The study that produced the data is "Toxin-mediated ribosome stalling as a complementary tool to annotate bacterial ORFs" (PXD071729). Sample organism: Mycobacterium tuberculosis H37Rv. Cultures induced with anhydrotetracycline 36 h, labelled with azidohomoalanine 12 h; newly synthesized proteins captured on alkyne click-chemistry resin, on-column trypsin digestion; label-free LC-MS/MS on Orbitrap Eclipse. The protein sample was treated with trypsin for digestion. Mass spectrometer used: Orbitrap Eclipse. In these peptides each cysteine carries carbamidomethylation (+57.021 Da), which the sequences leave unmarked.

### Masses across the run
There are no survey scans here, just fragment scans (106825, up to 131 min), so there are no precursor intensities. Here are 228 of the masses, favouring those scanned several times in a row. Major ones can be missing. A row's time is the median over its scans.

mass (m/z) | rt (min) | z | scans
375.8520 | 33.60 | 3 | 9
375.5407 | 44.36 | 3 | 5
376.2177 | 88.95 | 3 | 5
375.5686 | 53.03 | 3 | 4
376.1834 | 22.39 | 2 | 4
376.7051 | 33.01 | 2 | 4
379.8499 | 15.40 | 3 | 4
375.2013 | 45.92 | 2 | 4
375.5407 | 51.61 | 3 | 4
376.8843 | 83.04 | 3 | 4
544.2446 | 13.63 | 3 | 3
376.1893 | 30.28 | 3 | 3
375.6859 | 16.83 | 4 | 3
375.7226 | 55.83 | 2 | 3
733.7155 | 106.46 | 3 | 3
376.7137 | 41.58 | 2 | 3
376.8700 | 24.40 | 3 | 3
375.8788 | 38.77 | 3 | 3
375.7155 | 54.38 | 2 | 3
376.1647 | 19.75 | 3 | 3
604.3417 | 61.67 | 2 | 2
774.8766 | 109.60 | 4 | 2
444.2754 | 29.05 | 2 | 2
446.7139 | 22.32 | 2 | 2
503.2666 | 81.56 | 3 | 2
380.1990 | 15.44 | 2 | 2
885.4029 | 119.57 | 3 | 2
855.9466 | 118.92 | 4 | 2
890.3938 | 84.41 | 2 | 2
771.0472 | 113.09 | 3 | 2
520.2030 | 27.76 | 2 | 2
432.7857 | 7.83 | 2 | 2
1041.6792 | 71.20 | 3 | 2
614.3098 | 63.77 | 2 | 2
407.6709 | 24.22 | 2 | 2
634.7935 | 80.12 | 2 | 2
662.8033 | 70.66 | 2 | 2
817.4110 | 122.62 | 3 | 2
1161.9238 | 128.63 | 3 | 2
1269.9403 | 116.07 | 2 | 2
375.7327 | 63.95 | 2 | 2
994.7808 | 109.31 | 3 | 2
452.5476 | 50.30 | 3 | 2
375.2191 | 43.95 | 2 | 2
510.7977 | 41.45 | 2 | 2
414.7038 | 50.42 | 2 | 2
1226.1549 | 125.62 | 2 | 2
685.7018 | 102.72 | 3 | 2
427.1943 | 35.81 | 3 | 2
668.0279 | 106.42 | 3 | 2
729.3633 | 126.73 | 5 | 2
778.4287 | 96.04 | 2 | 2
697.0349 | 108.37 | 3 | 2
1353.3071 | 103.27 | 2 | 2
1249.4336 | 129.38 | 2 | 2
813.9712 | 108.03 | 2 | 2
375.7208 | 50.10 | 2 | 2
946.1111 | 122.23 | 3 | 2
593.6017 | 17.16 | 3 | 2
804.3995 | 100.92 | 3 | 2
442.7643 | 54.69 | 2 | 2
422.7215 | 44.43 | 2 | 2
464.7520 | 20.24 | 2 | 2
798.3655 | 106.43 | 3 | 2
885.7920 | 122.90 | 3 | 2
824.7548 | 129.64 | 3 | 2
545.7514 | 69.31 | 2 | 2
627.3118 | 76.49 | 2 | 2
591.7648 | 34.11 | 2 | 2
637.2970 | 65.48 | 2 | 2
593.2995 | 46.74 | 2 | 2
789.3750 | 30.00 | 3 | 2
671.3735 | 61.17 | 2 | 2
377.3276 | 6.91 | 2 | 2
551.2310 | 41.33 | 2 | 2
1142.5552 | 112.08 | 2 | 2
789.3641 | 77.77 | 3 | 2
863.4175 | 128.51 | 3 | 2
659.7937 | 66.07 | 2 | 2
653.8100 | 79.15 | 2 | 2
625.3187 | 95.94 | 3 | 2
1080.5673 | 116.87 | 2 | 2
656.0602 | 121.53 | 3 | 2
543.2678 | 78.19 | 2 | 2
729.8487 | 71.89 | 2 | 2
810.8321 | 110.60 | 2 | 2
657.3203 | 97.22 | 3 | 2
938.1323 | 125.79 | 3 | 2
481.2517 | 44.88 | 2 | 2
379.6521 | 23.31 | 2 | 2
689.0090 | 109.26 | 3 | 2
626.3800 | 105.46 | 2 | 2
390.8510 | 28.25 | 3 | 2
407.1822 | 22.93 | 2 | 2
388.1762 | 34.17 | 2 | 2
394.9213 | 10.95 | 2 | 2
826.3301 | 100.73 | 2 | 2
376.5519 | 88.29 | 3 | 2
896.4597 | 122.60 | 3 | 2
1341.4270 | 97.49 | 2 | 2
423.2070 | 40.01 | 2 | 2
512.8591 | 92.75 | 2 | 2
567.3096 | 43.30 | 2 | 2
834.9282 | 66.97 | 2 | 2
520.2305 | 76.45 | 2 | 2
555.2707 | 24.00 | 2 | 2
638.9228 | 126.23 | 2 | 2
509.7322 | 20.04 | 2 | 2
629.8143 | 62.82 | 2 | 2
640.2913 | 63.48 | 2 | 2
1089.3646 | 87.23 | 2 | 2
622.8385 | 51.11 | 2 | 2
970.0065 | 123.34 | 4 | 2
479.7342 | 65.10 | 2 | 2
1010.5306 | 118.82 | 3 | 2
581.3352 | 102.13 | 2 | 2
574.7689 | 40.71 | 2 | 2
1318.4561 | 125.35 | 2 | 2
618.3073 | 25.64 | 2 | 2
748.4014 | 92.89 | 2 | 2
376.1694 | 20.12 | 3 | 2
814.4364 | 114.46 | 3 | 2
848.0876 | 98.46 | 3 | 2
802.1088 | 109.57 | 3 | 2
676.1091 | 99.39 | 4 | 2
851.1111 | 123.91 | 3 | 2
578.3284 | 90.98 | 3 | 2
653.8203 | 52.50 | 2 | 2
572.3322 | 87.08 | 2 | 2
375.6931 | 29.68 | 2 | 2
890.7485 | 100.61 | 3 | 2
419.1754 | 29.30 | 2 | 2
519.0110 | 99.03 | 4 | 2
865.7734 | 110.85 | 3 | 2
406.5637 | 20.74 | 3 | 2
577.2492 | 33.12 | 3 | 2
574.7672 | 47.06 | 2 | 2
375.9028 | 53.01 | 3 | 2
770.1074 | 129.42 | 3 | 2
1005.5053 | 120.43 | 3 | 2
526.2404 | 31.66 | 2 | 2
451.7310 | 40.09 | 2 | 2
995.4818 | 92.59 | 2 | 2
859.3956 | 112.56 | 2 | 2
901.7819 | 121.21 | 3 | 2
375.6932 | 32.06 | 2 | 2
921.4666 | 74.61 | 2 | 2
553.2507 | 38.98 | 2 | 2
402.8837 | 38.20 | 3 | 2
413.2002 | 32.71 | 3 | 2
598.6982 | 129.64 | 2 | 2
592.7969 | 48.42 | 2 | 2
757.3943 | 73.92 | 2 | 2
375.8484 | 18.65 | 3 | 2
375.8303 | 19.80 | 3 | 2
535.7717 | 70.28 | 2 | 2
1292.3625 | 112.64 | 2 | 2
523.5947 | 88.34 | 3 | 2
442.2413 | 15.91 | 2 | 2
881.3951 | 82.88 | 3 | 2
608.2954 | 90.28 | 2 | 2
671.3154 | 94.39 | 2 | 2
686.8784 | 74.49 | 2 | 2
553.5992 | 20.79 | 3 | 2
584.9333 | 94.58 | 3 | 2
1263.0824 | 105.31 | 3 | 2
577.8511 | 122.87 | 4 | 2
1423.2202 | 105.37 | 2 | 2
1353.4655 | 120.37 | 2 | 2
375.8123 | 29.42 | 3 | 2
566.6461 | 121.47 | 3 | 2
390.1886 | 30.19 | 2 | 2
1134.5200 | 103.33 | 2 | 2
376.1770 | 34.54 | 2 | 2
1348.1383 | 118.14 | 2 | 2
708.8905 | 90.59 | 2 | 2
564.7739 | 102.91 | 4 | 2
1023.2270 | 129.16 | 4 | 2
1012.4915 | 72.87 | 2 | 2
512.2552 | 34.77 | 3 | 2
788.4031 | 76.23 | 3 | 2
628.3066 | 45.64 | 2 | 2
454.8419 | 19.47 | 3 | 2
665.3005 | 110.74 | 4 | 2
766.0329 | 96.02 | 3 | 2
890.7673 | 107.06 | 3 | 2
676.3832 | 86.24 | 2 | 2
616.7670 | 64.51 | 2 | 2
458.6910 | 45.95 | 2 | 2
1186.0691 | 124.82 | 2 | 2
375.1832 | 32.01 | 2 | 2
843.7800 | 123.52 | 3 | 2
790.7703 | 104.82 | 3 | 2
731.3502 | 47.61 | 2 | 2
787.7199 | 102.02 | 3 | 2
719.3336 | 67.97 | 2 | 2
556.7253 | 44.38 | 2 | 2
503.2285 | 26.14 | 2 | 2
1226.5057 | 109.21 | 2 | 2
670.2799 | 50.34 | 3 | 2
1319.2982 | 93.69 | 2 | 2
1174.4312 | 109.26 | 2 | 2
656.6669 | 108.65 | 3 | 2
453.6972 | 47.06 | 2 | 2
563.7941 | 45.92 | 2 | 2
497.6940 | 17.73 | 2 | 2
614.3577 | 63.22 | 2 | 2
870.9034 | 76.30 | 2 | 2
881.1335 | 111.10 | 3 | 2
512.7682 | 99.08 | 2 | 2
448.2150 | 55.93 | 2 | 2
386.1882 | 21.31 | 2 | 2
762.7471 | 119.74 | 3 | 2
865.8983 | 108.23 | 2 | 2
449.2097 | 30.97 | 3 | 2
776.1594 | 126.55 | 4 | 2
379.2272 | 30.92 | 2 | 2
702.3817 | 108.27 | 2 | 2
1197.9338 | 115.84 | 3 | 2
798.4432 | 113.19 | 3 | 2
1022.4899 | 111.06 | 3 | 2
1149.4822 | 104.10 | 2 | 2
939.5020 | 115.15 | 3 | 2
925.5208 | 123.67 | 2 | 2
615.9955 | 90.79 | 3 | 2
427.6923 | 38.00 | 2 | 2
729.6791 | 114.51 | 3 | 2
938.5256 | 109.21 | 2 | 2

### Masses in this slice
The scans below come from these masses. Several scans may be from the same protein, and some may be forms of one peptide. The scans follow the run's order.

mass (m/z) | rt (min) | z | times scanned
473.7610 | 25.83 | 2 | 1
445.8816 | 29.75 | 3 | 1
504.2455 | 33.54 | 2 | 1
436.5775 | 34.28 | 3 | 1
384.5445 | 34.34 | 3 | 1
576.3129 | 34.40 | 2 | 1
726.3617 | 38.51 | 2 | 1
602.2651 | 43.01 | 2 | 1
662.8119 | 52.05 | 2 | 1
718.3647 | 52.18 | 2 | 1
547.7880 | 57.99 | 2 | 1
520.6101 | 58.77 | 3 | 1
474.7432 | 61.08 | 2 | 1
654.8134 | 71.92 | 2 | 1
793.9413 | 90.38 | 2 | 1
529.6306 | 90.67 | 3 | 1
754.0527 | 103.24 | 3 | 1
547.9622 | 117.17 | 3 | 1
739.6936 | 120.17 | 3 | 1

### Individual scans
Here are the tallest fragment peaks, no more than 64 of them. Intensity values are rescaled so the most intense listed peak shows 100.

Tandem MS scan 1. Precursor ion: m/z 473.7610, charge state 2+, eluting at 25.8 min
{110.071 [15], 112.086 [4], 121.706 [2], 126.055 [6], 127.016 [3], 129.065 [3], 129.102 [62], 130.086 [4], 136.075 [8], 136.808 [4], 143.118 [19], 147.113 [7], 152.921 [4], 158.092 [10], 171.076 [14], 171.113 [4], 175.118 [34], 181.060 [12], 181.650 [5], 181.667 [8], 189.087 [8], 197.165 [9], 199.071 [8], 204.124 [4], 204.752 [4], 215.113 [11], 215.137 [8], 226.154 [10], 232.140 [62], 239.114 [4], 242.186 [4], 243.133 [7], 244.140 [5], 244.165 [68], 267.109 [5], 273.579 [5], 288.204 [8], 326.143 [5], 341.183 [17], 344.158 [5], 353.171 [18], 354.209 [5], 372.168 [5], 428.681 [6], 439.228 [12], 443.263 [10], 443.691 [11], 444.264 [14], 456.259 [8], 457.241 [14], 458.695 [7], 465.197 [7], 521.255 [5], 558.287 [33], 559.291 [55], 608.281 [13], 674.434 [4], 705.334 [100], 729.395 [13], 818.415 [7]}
Labelled peaks: immonium R-NH3 (112.09) | y1-NH3 (158.09) | y1 (175.12) | b2 (242.19) | y6(2+) (353.17) | y5 (608.28) | y6 (705.33) | y7 (818.42)
Peptide matches:
- KIPSSQMR, probability 0.95
Source protein: Peptidoglycan endopeptidase RipA (ripA, O53168)

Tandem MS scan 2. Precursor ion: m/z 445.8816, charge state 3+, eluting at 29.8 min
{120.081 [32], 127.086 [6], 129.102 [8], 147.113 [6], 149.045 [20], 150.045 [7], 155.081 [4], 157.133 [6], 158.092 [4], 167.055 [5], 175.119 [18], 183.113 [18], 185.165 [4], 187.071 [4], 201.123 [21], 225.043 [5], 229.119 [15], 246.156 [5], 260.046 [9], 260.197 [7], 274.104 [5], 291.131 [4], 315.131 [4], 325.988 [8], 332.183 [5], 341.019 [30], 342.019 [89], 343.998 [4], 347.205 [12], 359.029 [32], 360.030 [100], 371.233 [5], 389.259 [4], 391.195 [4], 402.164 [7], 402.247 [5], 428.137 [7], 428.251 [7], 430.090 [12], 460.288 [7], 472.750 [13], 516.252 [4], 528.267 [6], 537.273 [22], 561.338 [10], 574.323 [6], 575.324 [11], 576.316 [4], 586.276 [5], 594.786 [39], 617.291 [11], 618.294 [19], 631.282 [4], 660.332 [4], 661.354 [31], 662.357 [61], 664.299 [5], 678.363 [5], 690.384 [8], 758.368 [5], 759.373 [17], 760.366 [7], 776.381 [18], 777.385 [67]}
Labelled peaks: immonium F (120.08) | y1-NH3 (158.09) | y1 (175.12) | y3 (402.25) | y7(2+) (472.75) | y8-H2O(2+) (528.27) | y8(2+) (537.27) | y9-NH3(2+) (586.28) | y9(2+) (594.79) | y5 (660.33)
Peptide matches:
- FDEQREEVQR, probability 0.99
Source protein: Peptidoglycan endopeptidase RipA (ripA, O53168)

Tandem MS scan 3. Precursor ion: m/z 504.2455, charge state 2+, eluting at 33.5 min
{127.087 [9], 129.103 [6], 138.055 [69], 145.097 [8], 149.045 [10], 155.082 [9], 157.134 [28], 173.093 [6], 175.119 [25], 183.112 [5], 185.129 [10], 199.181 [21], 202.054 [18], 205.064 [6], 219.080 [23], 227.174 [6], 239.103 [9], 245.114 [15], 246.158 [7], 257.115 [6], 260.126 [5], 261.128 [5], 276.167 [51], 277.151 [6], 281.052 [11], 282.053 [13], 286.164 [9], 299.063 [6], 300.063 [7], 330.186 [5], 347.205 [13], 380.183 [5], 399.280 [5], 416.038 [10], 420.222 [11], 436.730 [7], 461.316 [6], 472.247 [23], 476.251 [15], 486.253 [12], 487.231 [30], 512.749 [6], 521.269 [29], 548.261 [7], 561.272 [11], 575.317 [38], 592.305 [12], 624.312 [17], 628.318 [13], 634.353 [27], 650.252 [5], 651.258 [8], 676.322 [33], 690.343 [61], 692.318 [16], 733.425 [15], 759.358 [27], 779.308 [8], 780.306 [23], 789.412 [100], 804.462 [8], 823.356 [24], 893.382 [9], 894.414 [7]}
Labelled peaks: b2-CH4SO (155.08) | y1 (175.12) | b2 (219.08) | y2 (246.16) | y3 (347.21) | parent-CH4SO(2+) (472.25) | y4 (476.25) | y5 (575.32) | y6 (690.34) | y7 (789.41)
Peptide matches:
- AM(+15.99)VDVETAR, probability 0.99
Source protein: Peptidoglycan endopeptidase RipA (ripA, O53168)

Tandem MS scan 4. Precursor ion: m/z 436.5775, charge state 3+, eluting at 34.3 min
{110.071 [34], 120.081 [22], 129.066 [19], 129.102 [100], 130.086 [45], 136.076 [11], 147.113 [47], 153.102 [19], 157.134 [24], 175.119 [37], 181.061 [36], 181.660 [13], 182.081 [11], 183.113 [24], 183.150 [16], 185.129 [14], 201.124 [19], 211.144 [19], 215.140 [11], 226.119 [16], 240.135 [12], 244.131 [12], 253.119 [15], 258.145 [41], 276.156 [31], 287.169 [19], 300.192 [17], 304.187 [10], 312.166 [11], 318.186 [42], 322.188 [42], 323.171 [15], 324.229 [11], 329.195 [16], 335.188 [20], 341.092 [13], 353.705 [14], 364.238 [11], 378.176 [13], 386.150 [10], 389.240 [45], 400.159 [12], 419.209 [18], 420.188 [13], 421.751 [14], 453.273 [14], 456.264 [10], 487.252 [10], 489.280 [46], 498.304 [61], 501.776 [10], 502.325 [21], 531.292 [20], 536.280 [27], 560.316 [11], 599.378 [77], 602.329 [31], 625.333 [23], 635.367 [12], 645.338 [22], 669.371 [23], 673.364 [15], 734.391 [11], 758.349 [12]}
Labelled peaks: immonium H (110.07) | y1 (175.12) | y3-NH3 (312.17) | b5(2+) (318.19) | y3 (329.20) | b6(2+) (353.71) | b4 (498.30) | y5 (531.29) | y6 (602.33) | b5 (635.37) | y7 (673.36)
Peptide matches:
- RLLDHAATTPGR, probability 0.99
Source protein: Conserved protein (Rv2327, P71885)

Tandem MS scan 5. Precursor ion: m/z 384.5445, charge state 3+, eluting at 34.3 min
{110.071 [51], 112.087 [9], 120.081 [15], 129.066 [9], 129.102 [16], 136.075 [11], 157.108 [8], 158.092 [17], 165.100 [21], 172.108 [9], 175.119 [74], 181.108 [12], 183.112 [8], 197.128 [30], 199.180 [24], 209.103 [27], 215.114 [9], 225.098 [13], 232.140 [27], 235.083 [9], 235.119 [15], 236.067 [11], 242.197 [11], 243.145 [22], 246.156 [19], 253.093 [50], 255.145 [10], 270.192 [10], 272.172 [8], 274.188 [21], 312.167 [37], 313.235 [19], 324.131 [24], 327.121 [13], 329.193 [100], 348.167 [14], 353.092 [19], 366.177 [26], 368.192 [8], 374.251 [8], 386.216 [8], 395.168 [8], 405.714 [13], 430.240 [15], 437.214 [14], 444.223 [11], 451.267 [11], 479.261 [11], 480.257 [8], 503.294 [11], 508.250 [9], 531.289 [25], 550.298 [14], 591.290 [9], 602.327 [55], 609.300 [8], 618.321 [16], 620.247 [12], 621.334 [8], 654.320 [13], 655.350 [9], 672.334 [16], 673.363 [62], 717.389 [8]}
Against scan 4, this peptide measures about 156.10 Da lighter. Shared peaks include that scan's y1, y3, y5, y6 and y7. Moved by the same mass: scan 4's b5 to 479.26 (b4 here).
Labelled peaks: immonium H (110.07) | immonium R-NH3 (112.09) | y1-H2O (157.11) | y1-NH3 (158.09) | y3(2+) (165.10) | y1 (175.12) | int(HA-CO) (181.11) | a2 (199.18) | int(HA) (209.10) | y2-NH3 (215.11) | int(DH-CO) (225.10) | y2 (232.14) | int(DH) (253.09) | y3-NH3 (312.17) | int(DHA) (324.13) | y3 (329.19) | int(LDH) (366.18) | int(DHAA) (395.17) | y8(2+) (405.71) | y4 (430.24) | int(LDHA) (437.21) | a4 (451.27) | b4 (479.26) | y5 (531.29) | b5 (550.30) | y6 (602.33) | b6 (621.33) | y7-H2O (655.35) | y7 (673.36)
Peptide matches:
- LLDHAATTPGR, probability 0.99
Source protein: Conserved protein (Rv2327, P71885)

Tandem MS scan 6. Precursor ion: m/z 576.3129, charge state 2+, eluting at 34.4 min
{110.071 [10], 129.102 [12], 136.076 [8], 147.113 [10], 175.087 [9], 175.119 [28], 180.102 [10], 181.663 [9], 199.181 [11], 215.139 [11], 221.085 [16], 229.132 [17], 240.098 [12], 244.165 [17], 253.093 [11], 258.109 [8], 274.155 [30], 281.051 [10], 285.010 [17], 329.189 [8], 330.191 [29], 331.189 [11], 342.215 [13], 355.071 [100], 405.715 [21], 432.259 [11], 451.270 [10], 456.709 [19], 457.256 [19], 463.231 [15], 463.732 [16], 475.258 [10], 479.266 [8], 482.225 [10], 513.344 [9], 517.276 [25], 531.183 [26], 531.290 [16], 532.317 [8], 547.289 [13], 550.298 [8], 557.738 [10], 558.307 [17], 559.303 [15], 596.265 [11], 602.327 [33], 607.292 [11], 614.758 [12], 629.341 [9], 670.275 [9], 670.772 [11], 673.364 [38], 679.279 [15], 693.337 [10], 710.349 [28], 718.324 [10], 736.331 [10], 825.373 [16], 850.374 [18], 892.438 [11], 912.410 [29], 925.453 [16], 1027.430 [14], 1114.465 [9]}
Same neutral mass as scan 5, at another charge and at about the same time. Shared peaks include scan 5's b4, b5, y1, y5, y6, y7 and y8(2+).
Labelled peaks: immonium H (110.07) | y1 (175.12) | a2 (199.18) | y8(2+) (405.72) | a4 (451.27) | y9(2+) (463.23) | y9(2+) iso1 (463.73) | b4 (479.27) | y5 (531.29) | b5 (550.30) | y6 (602.33) | y7 (673.36) | y9 (925.45)
Peptide matches:
- LLDHAATTPGR, probability 0.99
Source protein: Conserved protein (Rv2327, P71885)
Probable second peptide in the scan: QEIENSDSDYDREK (3+), giving y1 (147.11) | b2 (258.11) | y3 (432.26) | y4 (547.29) | y5 (710.35) | y6 (825.37) | y7 (912.41) | y8 (1027.43) | y9 (1114.47)

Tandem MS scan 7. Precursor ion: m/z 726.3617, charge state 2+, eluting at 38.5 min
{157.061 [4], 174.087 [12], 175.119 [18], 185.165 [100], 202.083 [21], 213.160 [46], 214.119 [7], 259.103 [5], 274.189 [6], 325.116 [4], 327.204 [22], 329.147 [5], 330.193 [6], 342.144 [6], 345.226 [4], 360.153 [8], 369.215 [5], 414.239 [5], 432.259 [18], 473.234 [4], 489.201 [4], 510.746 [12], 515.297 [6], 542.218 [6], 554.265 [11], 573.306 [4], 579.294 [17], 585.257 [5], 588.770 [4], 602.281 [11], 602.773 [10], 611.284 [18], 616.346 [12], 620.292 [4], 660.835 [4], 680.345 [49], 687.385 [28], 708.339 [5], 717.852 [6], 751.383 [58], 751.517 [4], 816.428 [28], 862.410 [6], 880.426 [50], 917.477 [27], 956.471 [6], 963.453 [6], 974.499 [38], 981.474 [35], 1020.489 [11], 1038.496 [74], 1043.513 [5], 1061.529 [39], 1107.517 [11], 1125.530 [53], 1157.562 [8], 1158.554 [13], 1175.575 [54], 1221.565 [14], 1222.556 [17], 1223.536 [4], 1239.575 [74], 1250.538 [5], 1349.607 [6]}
Labelled peaks: int(NS-CO) (174.09) | y1 (175.12) | a2 (185.17) | int(NS) (202.08) | b2 (213.16) | int(VN) (214.12) | y2 (274.19) | b3 (327.20) | y3 (345.23) | int(NSGT) (360.15) | b4 (414.24) | y4 (432.26) | y10-H2O(2+) (510.75) | y5-CH4SO (515.30) | y11-H2O(2+) (554.27) | y5 (579.29) | y12-H2O(2+) (611.28) | y6-CH4SO (616.35) | y12(2+) (620.29) | y6 (680.35) | y7-CH4SO (687.39) | parent-NH3(2+) (717.85) | y7 (751.38) | y8-CH4SO (816.43) | y8-H2O (862.41) | y8 (880.43) | y9-CH4SO (917.48) | b10-CH4SO (956.47) | y9-H2O (963.45) | y10-CH4SO (974.50) | y9 (981.47) | y10-H2O (1020.49) | y10 (1038.50) | b11-CH4SO (1043.51) | y11-CH4SO (1061.53) | b11 (1107.52) | y11 (1125.53) | y12-CH4SO (1175.58) | y12-H2O (1221.57) | y12-NH3 (1222.56) | y12 (1239.58)
Peptide matches:
- LVNSGTEATM(+15.99)SAVR, probability 0.99
Source protein: Glutamate-1-semialdehyde 2,1-aminomutase (hemL, P9WMN9)

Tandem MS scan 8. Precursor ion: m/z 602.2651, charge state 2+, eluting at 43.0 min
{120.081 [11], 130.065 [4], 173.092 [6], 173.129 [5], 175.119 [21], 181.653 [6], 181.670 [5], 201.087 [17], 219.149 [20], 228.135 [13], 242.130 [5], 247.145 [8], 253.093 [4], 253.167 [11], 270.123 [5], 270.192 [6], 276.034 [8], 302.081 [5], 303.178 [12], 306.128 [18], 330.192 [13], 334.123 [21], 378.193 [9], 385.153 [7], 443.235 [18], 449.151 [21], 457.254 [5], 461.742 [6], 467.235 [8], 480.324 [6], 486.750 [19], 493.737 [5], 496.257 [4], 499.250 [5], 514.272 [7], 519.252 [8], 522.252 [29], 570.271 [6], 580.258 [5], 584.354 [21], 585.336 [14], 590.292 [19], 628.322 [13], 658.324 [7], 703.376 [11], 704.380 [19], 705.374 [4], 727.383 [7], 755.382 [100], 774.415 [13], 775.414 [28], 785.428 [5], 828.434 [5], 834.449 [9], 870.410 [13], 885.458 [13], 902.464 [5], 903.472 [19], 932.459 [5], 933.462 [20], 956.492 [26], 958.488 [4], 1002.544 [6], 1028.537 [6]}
Labelled peaks: y1 (175.12) | b2-CH4SO (270.12) | a2 (306.13) | b2 (334.12) | y9(2+) (378.19) | b3-CH4SO (385.15) | b3 (449.15) | y5 (457.25) | y6 (514.27) | parent-CH4SO(2+) (570.27) | y8 (658.32) | y9 (755.38) | y10 (870.41)
Peptide matches:
- M(+15.99)WDPGSGPAGGR, probability 0.99
Source protein: Peptidoglycan endopeptidase RipA (ripA, O53168)
Probable second peptide in the scan: AEVQAIATDGAR (2+), giving b2 (201.09) | y3 (303.18) | b5 (499.25) | y5 (519.25) | y6 (590.29) | y7 (703.38) | y8 (774.42)

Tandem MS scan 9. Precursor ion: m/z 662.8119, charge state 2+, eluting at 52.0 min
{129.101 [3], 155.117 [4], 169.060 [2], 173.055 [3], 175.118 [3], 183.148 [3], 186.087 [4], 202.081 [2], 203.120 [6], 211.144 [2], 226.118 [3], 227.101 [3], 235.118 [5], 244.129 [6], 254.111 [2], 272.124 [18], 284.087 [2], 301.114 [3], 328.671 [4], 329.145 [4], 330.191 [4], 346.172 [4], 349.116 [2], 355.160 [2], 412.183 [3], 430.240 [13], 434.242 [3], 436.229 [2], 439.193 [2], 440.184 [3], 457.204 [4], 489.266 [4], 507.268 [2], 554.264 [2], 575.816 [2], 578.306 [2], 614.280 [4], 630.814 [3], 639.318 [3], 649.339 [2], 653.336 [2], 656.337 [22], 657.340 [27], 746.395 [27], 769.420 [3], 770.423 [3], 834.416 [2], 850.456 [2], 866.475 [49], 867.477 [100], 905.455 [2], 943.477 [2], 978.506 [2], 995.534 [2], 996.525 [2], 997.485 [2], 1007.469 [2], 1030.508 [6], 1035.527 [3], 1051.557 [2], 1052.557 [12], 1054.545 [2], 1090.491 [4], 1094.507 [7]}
Labelled peaks: y1 (175.12) | a2 (203.12) | y4 (436.23) | y5 (507.27) | y6 (578.31) | parent-CH4SO(2+) (630.81) | y7 (649.34) | y8 (746.40) | y11-CH4SO (943.48) | y11 (1007.47) | y12-CH4SO (1030.51) | y12 (1094.51)
Peptide matches:
- VMSGGM(+15.99)PAAAFGGR, probability 0.90
Source protein: Glutamate-1-semialdehyde 2,1-aminomutase (hemL, P9WMN9)
Probable second peptide in the scan: DGVGQPLPEPASR (2+), giving b2 (173.06) | b3 (272.12) | b4 (329.15) | y4 (430.24) | b5 (457.20) | y6 (656.34) | y7 (769.42) | y8 (866.48) | y10 (1051.56)

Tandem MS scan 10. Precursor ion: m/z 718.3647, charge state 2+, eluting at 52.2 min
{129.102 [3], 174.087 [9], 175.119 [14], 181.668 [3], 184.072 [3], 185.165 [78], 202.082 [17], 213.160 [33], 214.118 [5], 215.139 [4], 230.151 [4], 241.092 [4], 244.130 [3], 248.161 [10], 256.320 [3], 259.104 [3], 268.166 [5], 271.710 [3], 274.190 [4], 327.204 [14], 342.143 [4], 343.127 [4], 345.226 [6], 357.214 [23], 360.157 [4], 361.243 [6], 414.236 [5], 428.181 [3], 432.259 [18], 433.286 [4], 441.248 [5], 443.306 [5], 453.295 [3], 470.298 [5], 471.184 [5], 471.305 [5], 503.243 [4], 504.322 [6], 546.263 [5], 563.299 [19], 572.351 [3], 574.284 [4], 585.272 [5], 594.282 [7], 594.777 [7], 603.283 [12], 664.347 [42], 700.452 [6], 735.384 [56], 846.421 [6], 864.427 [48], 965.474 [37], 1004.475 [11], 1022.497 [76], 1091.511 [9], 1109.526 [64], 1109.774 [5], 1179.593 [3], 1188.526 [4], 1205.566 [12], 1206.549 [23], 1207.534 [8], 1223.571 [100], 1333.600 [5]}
Relative to scan 7, this peptide measures about 15.99 Da lighter. Shared peaks include that scan's b2, b3, b4, y1, y2, y3 and y4. Moved by the same mass: that scan's b11 to 1091.51, y5 to 563.30, y6 to 664.35, y7 to 735.38, y8 to 864.43.
Labelled peaks: int(NS-CO) (174.09) | y1 (175.12) | int(NS-H2O) (184.07) | a2 (185.17) | int(NS) (202.08) | b2 (213.16) | int(VN) (214.12) | int(NSG-H2O) (241.09) | int(NSG) (259.10) | y2 (274.19) | b3 (327.20) | y3 (345.23) | b4 (414.24) | y4 (432.26) | y10-NH3(2+) (503.24) | y5 (563.30) | y12-H2O(2+) (603.28) | y6 (664.35) | y7 (735.38) | y8-H2O (846.42) | y8 (864.43) | y9 (965.47) | b10 (1004.48) | y10 (1022.50) | b11 (1091.51) | y11 (1109.53) | y12-H2O (1205.57) | y12-NH3 (1206.55) | y12 (1223.57)
Peptide matches:
- LVNSGTEATMSAVR, probability 0.99
Source protein: Glutamate-1-semialdehyde 2,1-aminomutase (hemL, P9WMN9)

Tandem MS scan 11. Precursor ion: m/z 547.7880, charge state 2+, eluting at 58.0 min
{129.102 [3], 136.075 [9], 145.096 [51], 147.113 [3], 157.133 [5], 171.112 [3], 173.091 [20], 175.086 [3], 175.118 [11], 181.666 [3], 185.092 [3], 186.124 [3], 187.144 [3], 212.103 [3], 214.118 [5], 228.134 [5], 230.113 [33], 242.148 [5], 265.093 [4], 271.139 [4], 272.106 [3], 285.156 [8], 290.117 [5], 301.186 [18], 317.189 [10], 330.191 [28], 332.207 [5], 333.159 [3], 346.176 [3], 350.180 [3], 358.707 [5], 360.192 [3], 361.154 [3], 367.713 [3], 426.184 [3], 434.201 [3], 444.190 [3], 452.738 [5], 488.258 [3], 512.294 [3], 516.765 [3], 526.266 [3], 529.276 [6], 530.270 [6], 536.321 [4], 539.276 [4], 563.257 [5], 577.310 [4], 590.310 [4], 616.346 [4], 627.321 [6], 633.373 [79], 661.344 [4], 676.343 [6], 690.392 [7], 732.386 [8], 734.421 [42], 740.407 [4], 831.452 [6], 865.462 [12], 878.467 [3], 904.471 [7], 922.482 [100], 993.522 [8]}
Labelled peaks: immonium Y (136.08) | a2 (145.10) | b2 (173.09) | y1 (175.12) | b3-H2O (212.10) | b3 (230.11) | int(GMT-H2O) (272.11) | int(GMT) (290.12) | y5(2+) (317.19) | a4 (333.16) | y6-H2O(2+) (358.71) | int(PYV) (360.19) | b4 (361.15) | y6(2+) (367.71) | b5-H2O (444.19) | y8-H2O(2+) (452.74) | y9-H2O(2+) (488.26) | y4 (536.32) | parent-NH3(2+) (539.28) | y5-NH3 (616.35) | y5 (633.37) | y6 (734.42) | y7 (865.46) | y8-H2O (904.47) | y8 (922.48) | y9 (993.52)
Peptide matches:
- TAGMTPYVVR, probability 0.99
Source protein: Peptidoglycan endopeptidase RipA (ripA, O53168)
Probable second peptide in the scan: YTVAAACALR (2+), giving y5 (590.31) | y6 (661.34) | y7 (732.39) | y8 (831.45)

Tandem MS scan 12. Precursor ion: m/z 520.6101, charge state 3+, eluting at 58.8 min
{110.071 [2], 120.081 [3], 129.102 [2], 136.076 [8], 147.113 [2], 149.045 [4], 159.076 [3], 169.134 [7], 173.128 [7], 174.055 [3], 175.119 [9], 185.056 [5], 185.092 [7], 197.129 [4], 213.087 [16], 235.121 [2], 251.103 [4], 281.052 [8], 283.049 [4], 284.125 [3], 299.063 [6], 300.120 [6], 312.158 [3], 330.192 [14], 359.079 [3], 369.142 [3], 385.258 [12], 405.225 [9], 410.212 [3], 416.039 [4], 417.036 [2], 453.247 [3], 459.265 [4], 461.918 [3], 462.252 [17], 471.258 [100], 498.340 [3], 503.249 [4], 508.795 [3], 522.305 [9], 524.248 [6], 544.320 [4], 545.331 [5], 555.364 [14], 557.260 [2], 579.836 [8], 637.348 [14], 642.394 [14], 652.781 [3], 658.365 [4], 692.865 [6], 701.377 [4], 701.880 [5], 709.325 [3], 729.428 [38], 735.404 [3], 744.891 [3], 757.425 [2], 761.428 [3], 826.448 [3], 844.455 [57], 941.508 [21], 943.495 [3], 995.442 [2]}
Labelled peaks: b2 (159.08) | y1 (175.12) | y8(2+) (459.27) | y9(2+) (508.80) | y10(2+) (544.32) | y11(2+) (579.84) | y12(2+) (637.35) | y13-NH3(2+) (692.87) | y13(2+) (701.38) | y13(2+) iso1 (701.88) | y14(2+) (744.89) | y6-H2O (757.43)
Peptide matches:
- ASQDAAVAALTETRR, probability 0.90
Source protein: Peptidoglycan endopeptidase RipA (ripA, O53168)
Probable second peptide in the scan: VPDSSGLPLR (2+), giving b2 (197.13) | b3 (312.16) | y3 (385.26) | y4 (498.34) | y5 (555.36) | y6 (642.39) | y7 (729.43) | y8 (844.46) | y9 (941.51)

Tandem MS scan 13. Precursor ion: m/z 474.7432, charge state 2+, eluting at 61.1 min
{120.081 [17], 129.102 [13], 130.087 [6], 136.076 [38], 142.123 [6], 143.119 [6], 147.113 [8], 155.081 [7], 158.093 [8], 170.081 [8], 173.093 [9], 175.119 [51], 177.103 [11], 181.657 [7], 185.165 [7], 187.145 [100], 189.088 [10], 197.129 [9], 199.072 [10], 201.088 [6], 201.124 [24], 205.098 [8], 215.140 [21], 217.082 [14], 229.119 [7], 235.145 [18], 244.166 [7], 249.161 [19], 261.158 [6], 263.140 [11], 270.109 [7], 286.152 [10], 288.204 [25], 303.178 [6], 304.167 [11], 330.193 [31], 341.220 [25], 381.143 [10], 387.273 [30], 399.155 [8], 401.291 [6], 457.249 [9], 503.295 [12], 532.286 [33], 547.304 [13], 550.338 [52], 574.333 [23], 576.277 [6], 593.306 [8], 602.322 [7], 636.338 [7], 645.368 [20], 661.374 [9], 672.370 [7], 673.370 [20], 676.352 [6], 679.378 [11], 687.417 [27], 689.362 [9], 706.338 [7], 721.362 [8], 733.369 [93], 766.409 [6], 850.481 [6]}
Labelled peaks: immonium Y (136.08) | a2 (155.08) | y1-NH3 (158.09) | y1 (175.12) | b3 (270.11) | y2 (288.20) | b4-H2O (381.14) | y3 (387.27) | b4 (399.16) | y4 (550.34) | y5-H2O (661.37) | y5 (679.38) | y6 (766.41)
Peptide matches:
- (-17.03)-QASEYVIR, probability 0.99
Source protein: Peptidoglycan endopeptidase RipA (ripA, O53168)
Probable second peptide in the scan: GFVLGATAGR (2+), giving b2 (205.10) | y3 (303.18) | b3 (304.17) | y6 (532.29) | y7 (645.37)

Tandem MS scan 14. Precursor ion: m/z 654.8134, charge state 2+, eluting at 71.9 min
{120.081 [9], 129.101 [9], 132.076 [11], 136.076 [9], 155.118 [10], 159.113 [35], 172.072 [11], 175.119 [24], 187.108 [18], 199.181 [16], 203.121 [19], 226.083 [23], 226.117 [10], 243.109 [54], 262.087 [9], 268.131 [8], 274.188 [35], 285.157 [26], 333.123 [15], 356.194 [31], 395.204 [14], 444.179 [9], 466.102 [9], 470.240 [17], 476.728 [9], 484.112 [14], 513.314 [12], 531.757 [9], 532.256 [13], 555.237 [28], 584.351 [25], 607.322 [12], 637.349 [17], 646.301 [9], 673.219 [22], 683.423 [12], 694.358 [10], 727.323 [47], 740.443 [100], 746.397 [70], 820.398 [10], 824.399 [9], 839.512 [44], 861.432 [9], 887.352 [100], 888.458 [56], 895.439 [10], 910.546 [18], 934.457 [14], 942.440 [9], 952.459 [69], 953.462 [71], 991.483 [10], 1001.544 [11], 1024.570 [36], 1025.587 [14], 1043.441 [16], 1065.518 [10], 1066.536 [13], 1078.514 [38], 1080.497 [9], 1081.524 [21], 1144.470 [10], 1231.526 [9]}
Against scan 9, the neutral mass is about 16.00 Da lighter. Recurring here: scan 9's y1 and y8. Shifted by that mass: that scan's y11 to 991.48, y12 to 1078.51.
Labelled peaks: immonium F (120.08) | y1 (175.12) | a2 (203.12) | parent-NH3(2+) (646.30) | y8 (746.40) | y10 (934.46) | y11 (991.48) | y12 (1078.51)
Peptide matches:
- VMSGGMPAAAFGGR, probability 0.90
Source protein: Glutamate-1-semialdehyde 2,1-aminomutase (hemL, P9WMN9)
Probable second peptide in the scan: NGLNAVGVAPIAGR (2+), giving b2 (172.07) | b3 (285.16) | b5 (470.24) | y5 (513.31) | y6 (584.35) | y7 (683.42) | y8 (740.44) | y9 (839.51) | y10 (910.55)

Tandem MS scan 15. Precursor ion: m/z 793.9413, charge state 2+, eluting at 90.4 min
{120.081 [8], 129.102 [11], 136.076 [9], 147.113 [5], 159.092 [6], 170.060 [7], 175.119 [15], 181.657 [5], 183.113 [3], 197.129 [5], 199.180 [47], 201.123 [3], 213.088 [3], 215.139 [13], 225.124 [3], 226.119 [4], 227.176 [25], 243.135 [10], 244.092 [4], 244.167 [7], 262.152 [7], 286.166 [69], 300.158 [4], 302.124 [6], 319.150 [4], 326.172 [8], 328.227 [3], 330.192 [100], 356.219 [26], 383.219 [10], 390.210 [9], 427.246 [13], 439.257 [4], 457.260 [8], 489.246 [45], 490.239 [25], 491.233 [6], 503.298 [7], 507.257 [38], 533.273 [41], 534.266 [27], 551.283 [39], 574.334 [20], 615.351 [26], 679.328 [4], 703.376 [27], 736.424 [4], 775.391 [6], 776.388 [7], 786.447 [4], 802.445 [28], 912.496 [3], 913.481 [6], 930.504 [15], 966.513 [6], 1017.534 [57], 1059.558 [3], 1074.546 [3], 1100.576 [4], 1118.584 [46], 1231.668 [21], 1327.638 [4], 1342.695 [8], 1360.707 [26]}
Labelled peaks: y1 (175.12) | int(LT-H2O) (197.13) | a2 (199.18) | int(LT) (215.14) | int(IE-H2O) (225.12) | b2 (227.18) | int(IE) (243.14) | y2 (262.15) | int(VEA) (300.16) | a3 (328.23) | b3 (356.22) | y3 (390.21) | y4 (503.30) | y10-NH3(2+) (551.28) | y5 (574.33) | y6 (703.38) | y7 (802.45) | y8-H2O (912.50) | y8-NH3 (913.48) | y8 (930.50) | y9 (1017.53) | y10-H2O (1100.58) | y10 (1118.58) | y11 (1231.67) | y12-H2O (1342.70) | y12 (1360.71)
Peptide matches:
- IIELTSQVEALQSR, probability 0.99
Source protein: Probable heat shock protein transcriptional repressor HspR (MerR family) (hspR, O06302)

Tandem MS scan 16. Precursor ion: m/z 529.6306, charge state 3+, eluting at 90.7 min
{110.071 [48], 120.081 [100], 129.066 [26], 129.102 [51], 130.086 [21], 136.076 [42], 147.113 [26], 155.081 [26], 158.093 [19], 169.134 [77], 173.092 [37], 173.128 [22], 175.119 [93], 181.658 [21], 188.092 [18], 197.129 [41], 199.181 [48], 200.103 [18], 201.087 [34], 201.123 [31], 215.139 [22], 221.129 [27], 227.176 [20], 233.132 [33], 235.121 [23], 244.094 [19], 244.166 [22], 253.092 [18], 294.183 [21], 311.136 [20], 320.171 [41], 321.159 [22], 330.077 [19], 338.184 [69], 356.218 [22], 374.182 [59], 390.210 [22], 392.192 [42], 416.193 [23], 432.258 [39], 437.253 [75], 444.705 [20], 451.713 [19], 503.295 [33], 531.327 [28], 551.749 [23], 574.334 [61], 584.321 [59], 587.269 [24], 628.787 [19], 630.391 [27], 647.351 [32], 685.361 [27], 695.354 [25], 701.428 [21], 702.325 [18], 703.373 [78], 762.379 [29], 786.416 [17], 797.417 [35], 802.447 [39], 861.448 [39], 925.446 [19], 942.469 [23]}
Same neutral mass as scan 15, at another charge and at about the same time. Recurring here: scan 15's b2, b3, y1, y3, y4, y5, y6 and y7.
Labelled peaks: y1-NH3 (158.09) | y1 (175.12) | a2 (199.18) | b2 (227.18) | b3 (356.22) | y3 (390.21) | y4 (503.30) | y5 (574.33) | y6-H2O (685.36) | y6 (703.37) | y7 (802.45)
Peptide matches:
- IIELTSQVEALQSR, probability 0.99
Source protein: Probable heat shock protein transcriptional repressor HspR (MerR family) (hspR, O06302)

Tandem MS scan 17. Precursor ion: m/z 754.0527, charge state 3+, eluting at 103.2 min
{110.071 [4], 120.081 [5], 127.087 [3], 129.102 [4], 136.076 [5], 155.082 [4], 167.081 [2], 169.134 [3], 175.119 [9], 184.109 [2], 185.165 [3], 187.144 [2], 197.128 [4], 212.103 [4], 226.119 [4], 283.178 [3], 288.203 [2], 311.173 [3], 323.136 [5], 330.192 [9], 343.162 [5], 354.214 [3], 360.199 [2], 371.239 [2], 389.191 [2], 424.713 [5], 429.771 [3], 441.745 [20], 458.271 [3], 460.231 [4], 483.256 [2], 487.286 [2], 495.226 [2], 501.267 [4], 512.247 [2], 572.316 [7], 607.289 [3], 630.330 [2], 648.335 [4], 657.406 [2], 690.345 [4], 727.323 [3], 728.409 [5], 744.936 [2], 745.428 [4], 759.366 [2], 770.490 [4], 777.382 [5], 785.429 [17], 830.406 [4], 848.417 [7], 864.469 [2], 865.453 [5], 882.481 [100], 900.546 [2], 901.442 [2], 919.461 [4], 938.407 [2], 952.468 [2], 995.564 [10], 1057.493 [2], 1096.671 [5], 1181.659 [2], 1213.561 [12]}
Labelled peaks: immonium F (120.08) | int(PG-CO) (127.09) | int(PG) (155.08) | int(PV-CO) (169.13) | y1 (175.12) | int(PV) (197.13) | int(PGG) (212.10) | int(PGGV) (311.17) | y3-NH3 (354.21) | y3 (371.24) | y9(2+) (441.75) | y4 (458.27) | b5-H2O (483.26) | b5 (501.27) | int(PGGVNS) (512.25) | y5 (572.32) | b6-H2O (630.33) | b6 (648.34) | y7 (728.41) | b7-H2O (759.37) | b7 (777.38) | y8 (785.43) | b8-H2O (830.41) | b8 (848.42) | y9-H2O (864.47) | y9-NH3 (865.45) | y9 (882.48) | b9-H2O (901.44) | b9 (919.46) | y10 (995.56) | y12 (1181.66)
Peptide matches:
- TSAQLFEAACSVIPGGVNSPVR, probability 0.99
Source protein: Glutamate-1-semialdehyde 2,1-aminomutase (hemL, P9WMN9)

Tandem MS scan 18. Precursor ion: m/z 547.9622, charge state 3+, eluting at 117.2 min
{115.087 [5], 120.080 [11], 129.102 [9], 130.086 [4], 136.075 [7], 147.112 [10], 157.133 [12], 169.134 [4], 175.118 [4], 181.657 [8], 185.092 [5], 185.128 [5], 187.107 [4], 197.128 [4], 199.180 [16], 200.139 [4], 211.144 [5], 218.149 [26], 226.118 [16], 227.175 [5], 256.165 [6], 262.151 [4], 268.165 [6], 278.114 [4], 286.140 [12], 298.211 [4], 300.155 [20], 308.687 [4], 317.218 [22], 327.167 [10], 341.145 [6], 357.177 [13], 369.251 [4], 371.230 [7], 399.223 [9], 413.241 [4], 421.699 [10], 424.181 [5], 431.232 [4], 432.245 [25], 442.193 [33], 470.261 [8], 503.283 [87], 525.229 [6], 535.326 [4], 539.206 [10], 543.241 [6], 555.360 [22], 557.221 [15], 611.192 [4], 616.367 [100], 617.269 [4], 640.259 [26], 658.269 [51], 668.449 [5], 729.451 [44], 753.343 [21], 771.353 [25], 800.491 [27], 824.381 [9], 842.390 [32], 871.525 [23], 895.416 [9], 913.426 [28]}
Labelled peaks: y1-H2O (129.10) | y1-NH3 (130.09) | y1 (147.11) | int(IA-CO) (157.13) | a2 (185.09) | int(IA) (185.13) | int(LI-CO) (199.18) | y2-H2O (200.14) | y2 (218.15) | int(PQ) (226.12) | int(LI) (227.18) | int(IAA) (256.17) | int(ADV) (286.14) | int(ALI) (298.21) | int(IAD) (300.16) | y6(2+) (308.69) | y3 (317.22) | int(PQT) (327.17) | b3 (341.15) | int(ADVA) (357.18) | int(IAAL) (369.25) | int(IADV) (399.22) | int(LIAD) (413.24) | b4-H2O (424.18) | y4 (432.25) | b4 (442.19) | y5 (503.28) | b5-H2O (539.21) | int(PQTDT) (543.24) | b5 (557.22) | y6 (616.37) | b6-H2O (640.26) | b6 (658.27) | y7 (729.45) | b7-H2O (753.34) | b7 (771.35) | y8 (800.49) | b8-H2O (824.38) | b8 (842.39) | y9 (871.53) | b9-H2O (895.42) | b9 (913.43)
Peptide matches:
- DPQTDTIAALIADVAK, probability 0.95
Source protein: Peptidoglycan endopeptidase RipA (ripA, O53168)

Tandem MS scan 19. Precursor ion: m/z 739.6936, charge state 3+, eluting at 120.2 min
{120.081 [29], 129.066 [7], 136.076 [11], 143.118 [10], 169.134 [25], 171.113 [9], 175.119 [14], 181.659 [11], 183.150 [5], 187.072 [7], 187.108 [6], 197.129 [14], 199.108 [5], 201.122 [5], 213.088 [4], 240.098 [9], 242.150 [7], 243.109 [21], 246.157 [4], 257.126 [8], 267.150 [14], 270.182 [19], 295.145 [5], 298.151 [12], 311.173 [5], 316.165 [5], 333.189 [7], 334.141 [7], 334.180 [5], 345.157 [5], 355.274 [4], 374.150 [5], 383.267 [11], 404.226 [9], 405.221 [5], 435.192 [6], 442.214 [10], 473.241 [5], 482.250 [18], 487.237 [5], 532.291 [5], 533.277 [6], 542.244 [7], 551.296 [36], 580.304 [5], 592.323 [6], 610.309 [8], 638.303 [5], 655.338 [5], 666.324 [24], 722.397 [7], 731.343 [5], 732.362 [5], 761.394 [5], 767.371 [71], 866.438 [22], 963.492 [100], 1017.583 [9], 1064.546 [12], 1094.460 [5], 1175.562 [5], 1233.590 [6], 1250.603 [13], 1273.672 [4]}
Labelled peaks: immonium F (120.08) | b2 (129.07) | int(PV-CO) (169.13) | int(TP-CO) (171.11) | y1 (175.12) | int(GE) (187.07) | int(SV) (187.11) | int(PV) (197.13) | int(TP) (199.11) | int(LS) (201.12) | b3 (243.11) | y2 (246.16) | int(FF-CO) (267.15) | int(FF) (295.15) | y3-NH3 (316.17) | y3 (333.19) | int(FGE) (334.14) | int(SVF) (334.18) | b4 (374.15) | y4 (404.23) | int(FGET) (435.19) | y9-H2O(2+) (473.24) | y9(2+) (482.25) | b5 (487.24) | y5 (551.30) | y6 (666.32) | y7 (767.37) | y8 (866.44) | y9 (963.49) | y10 (1064.55) | y11-H2O (1175.56) | y12 (1250.60)
Peptide matches:
- AGNMLSVFFGETPVTDFASAR, probability 0.99
Source protein: Glutamate-1-semialdehyde 2,1-aminomutase (hemL, P9WMN9)

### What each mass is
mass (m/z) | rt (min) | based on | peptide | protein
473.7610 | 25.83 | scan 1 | KIPSSQMR | ripA
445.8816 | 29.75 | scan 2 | FDEQREEVQR | ripA
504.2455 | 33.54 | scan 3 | AM(+15.99)VDVETAR | ripA
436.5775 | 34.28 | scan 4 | RLLDHAATTPGR | Conserved protein (P71885)
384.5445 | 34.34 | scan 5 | LLDHAATTPGR | Conserved protein (P71885)
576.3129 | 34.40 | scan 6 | LLDHAATTPGR | Conserved protein (P71885)
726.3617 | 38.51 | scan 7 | LVNSGTEATM(+15.99)SAVR | hemL
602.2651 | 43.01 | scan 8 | M(+15.99)WDPGSGPAGGR | ripA
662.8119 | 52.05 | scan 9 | VMSGGM(+15.99)PAAAFGGR | hemL
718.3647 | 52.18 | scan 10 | LVNSGTEATMSAVR | hemL
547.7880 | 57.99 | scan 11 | TAGMTPYVVR | ripA
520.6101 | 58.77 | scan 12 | ASQDAAVAALTETRR | ripA
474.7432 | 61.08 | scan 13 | (-17.03)-QASEYVIR | ripA
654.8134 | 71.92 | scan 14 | VMSGGMPAAAFGGR | hemL
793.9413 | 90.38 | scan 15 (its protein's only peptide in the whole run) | IIELTSQVEALQSR | hspR (rests on one peptide)
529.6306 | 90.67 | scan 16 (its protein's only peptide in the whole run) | IIELTSQVEALQSR | hspR (rests on one peptide)
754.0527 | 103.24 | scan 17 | TSAQLFEAACSVIPGGVNSPVR | hemL
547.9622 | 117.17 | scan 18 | DPQTDTIAALIADVAK | ripA
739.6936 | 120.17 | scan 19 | AGNMLSVFFGETPVTDFASAR | hemL

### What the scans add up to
- Scans 1, 2, 3, 8, 11, 12, 13 and 18: 8 peptides of Peptidoglycan endopeptidase RipA (ripA, O53168). These scans cover residues 40-55, 77-85, 192-206, 208-217, 250-261, 341-348, 411-418 and 459-468 of its 472 residues.
- Scans 4, 5 and 6: 2 peptides of Conserved protein (Rv2327, P71885). These scans cover residues 148-159 of its 163 residues.
- Scans 7, 9, 10, 14, 17 and 19: 4 peptides of Glutamate-1-semialdehyde 2,1-aminomutase (hemL, P9WMN9). These scans cover residues 17-38, 125-138, 298-311 and 382-402 of its 462 residues.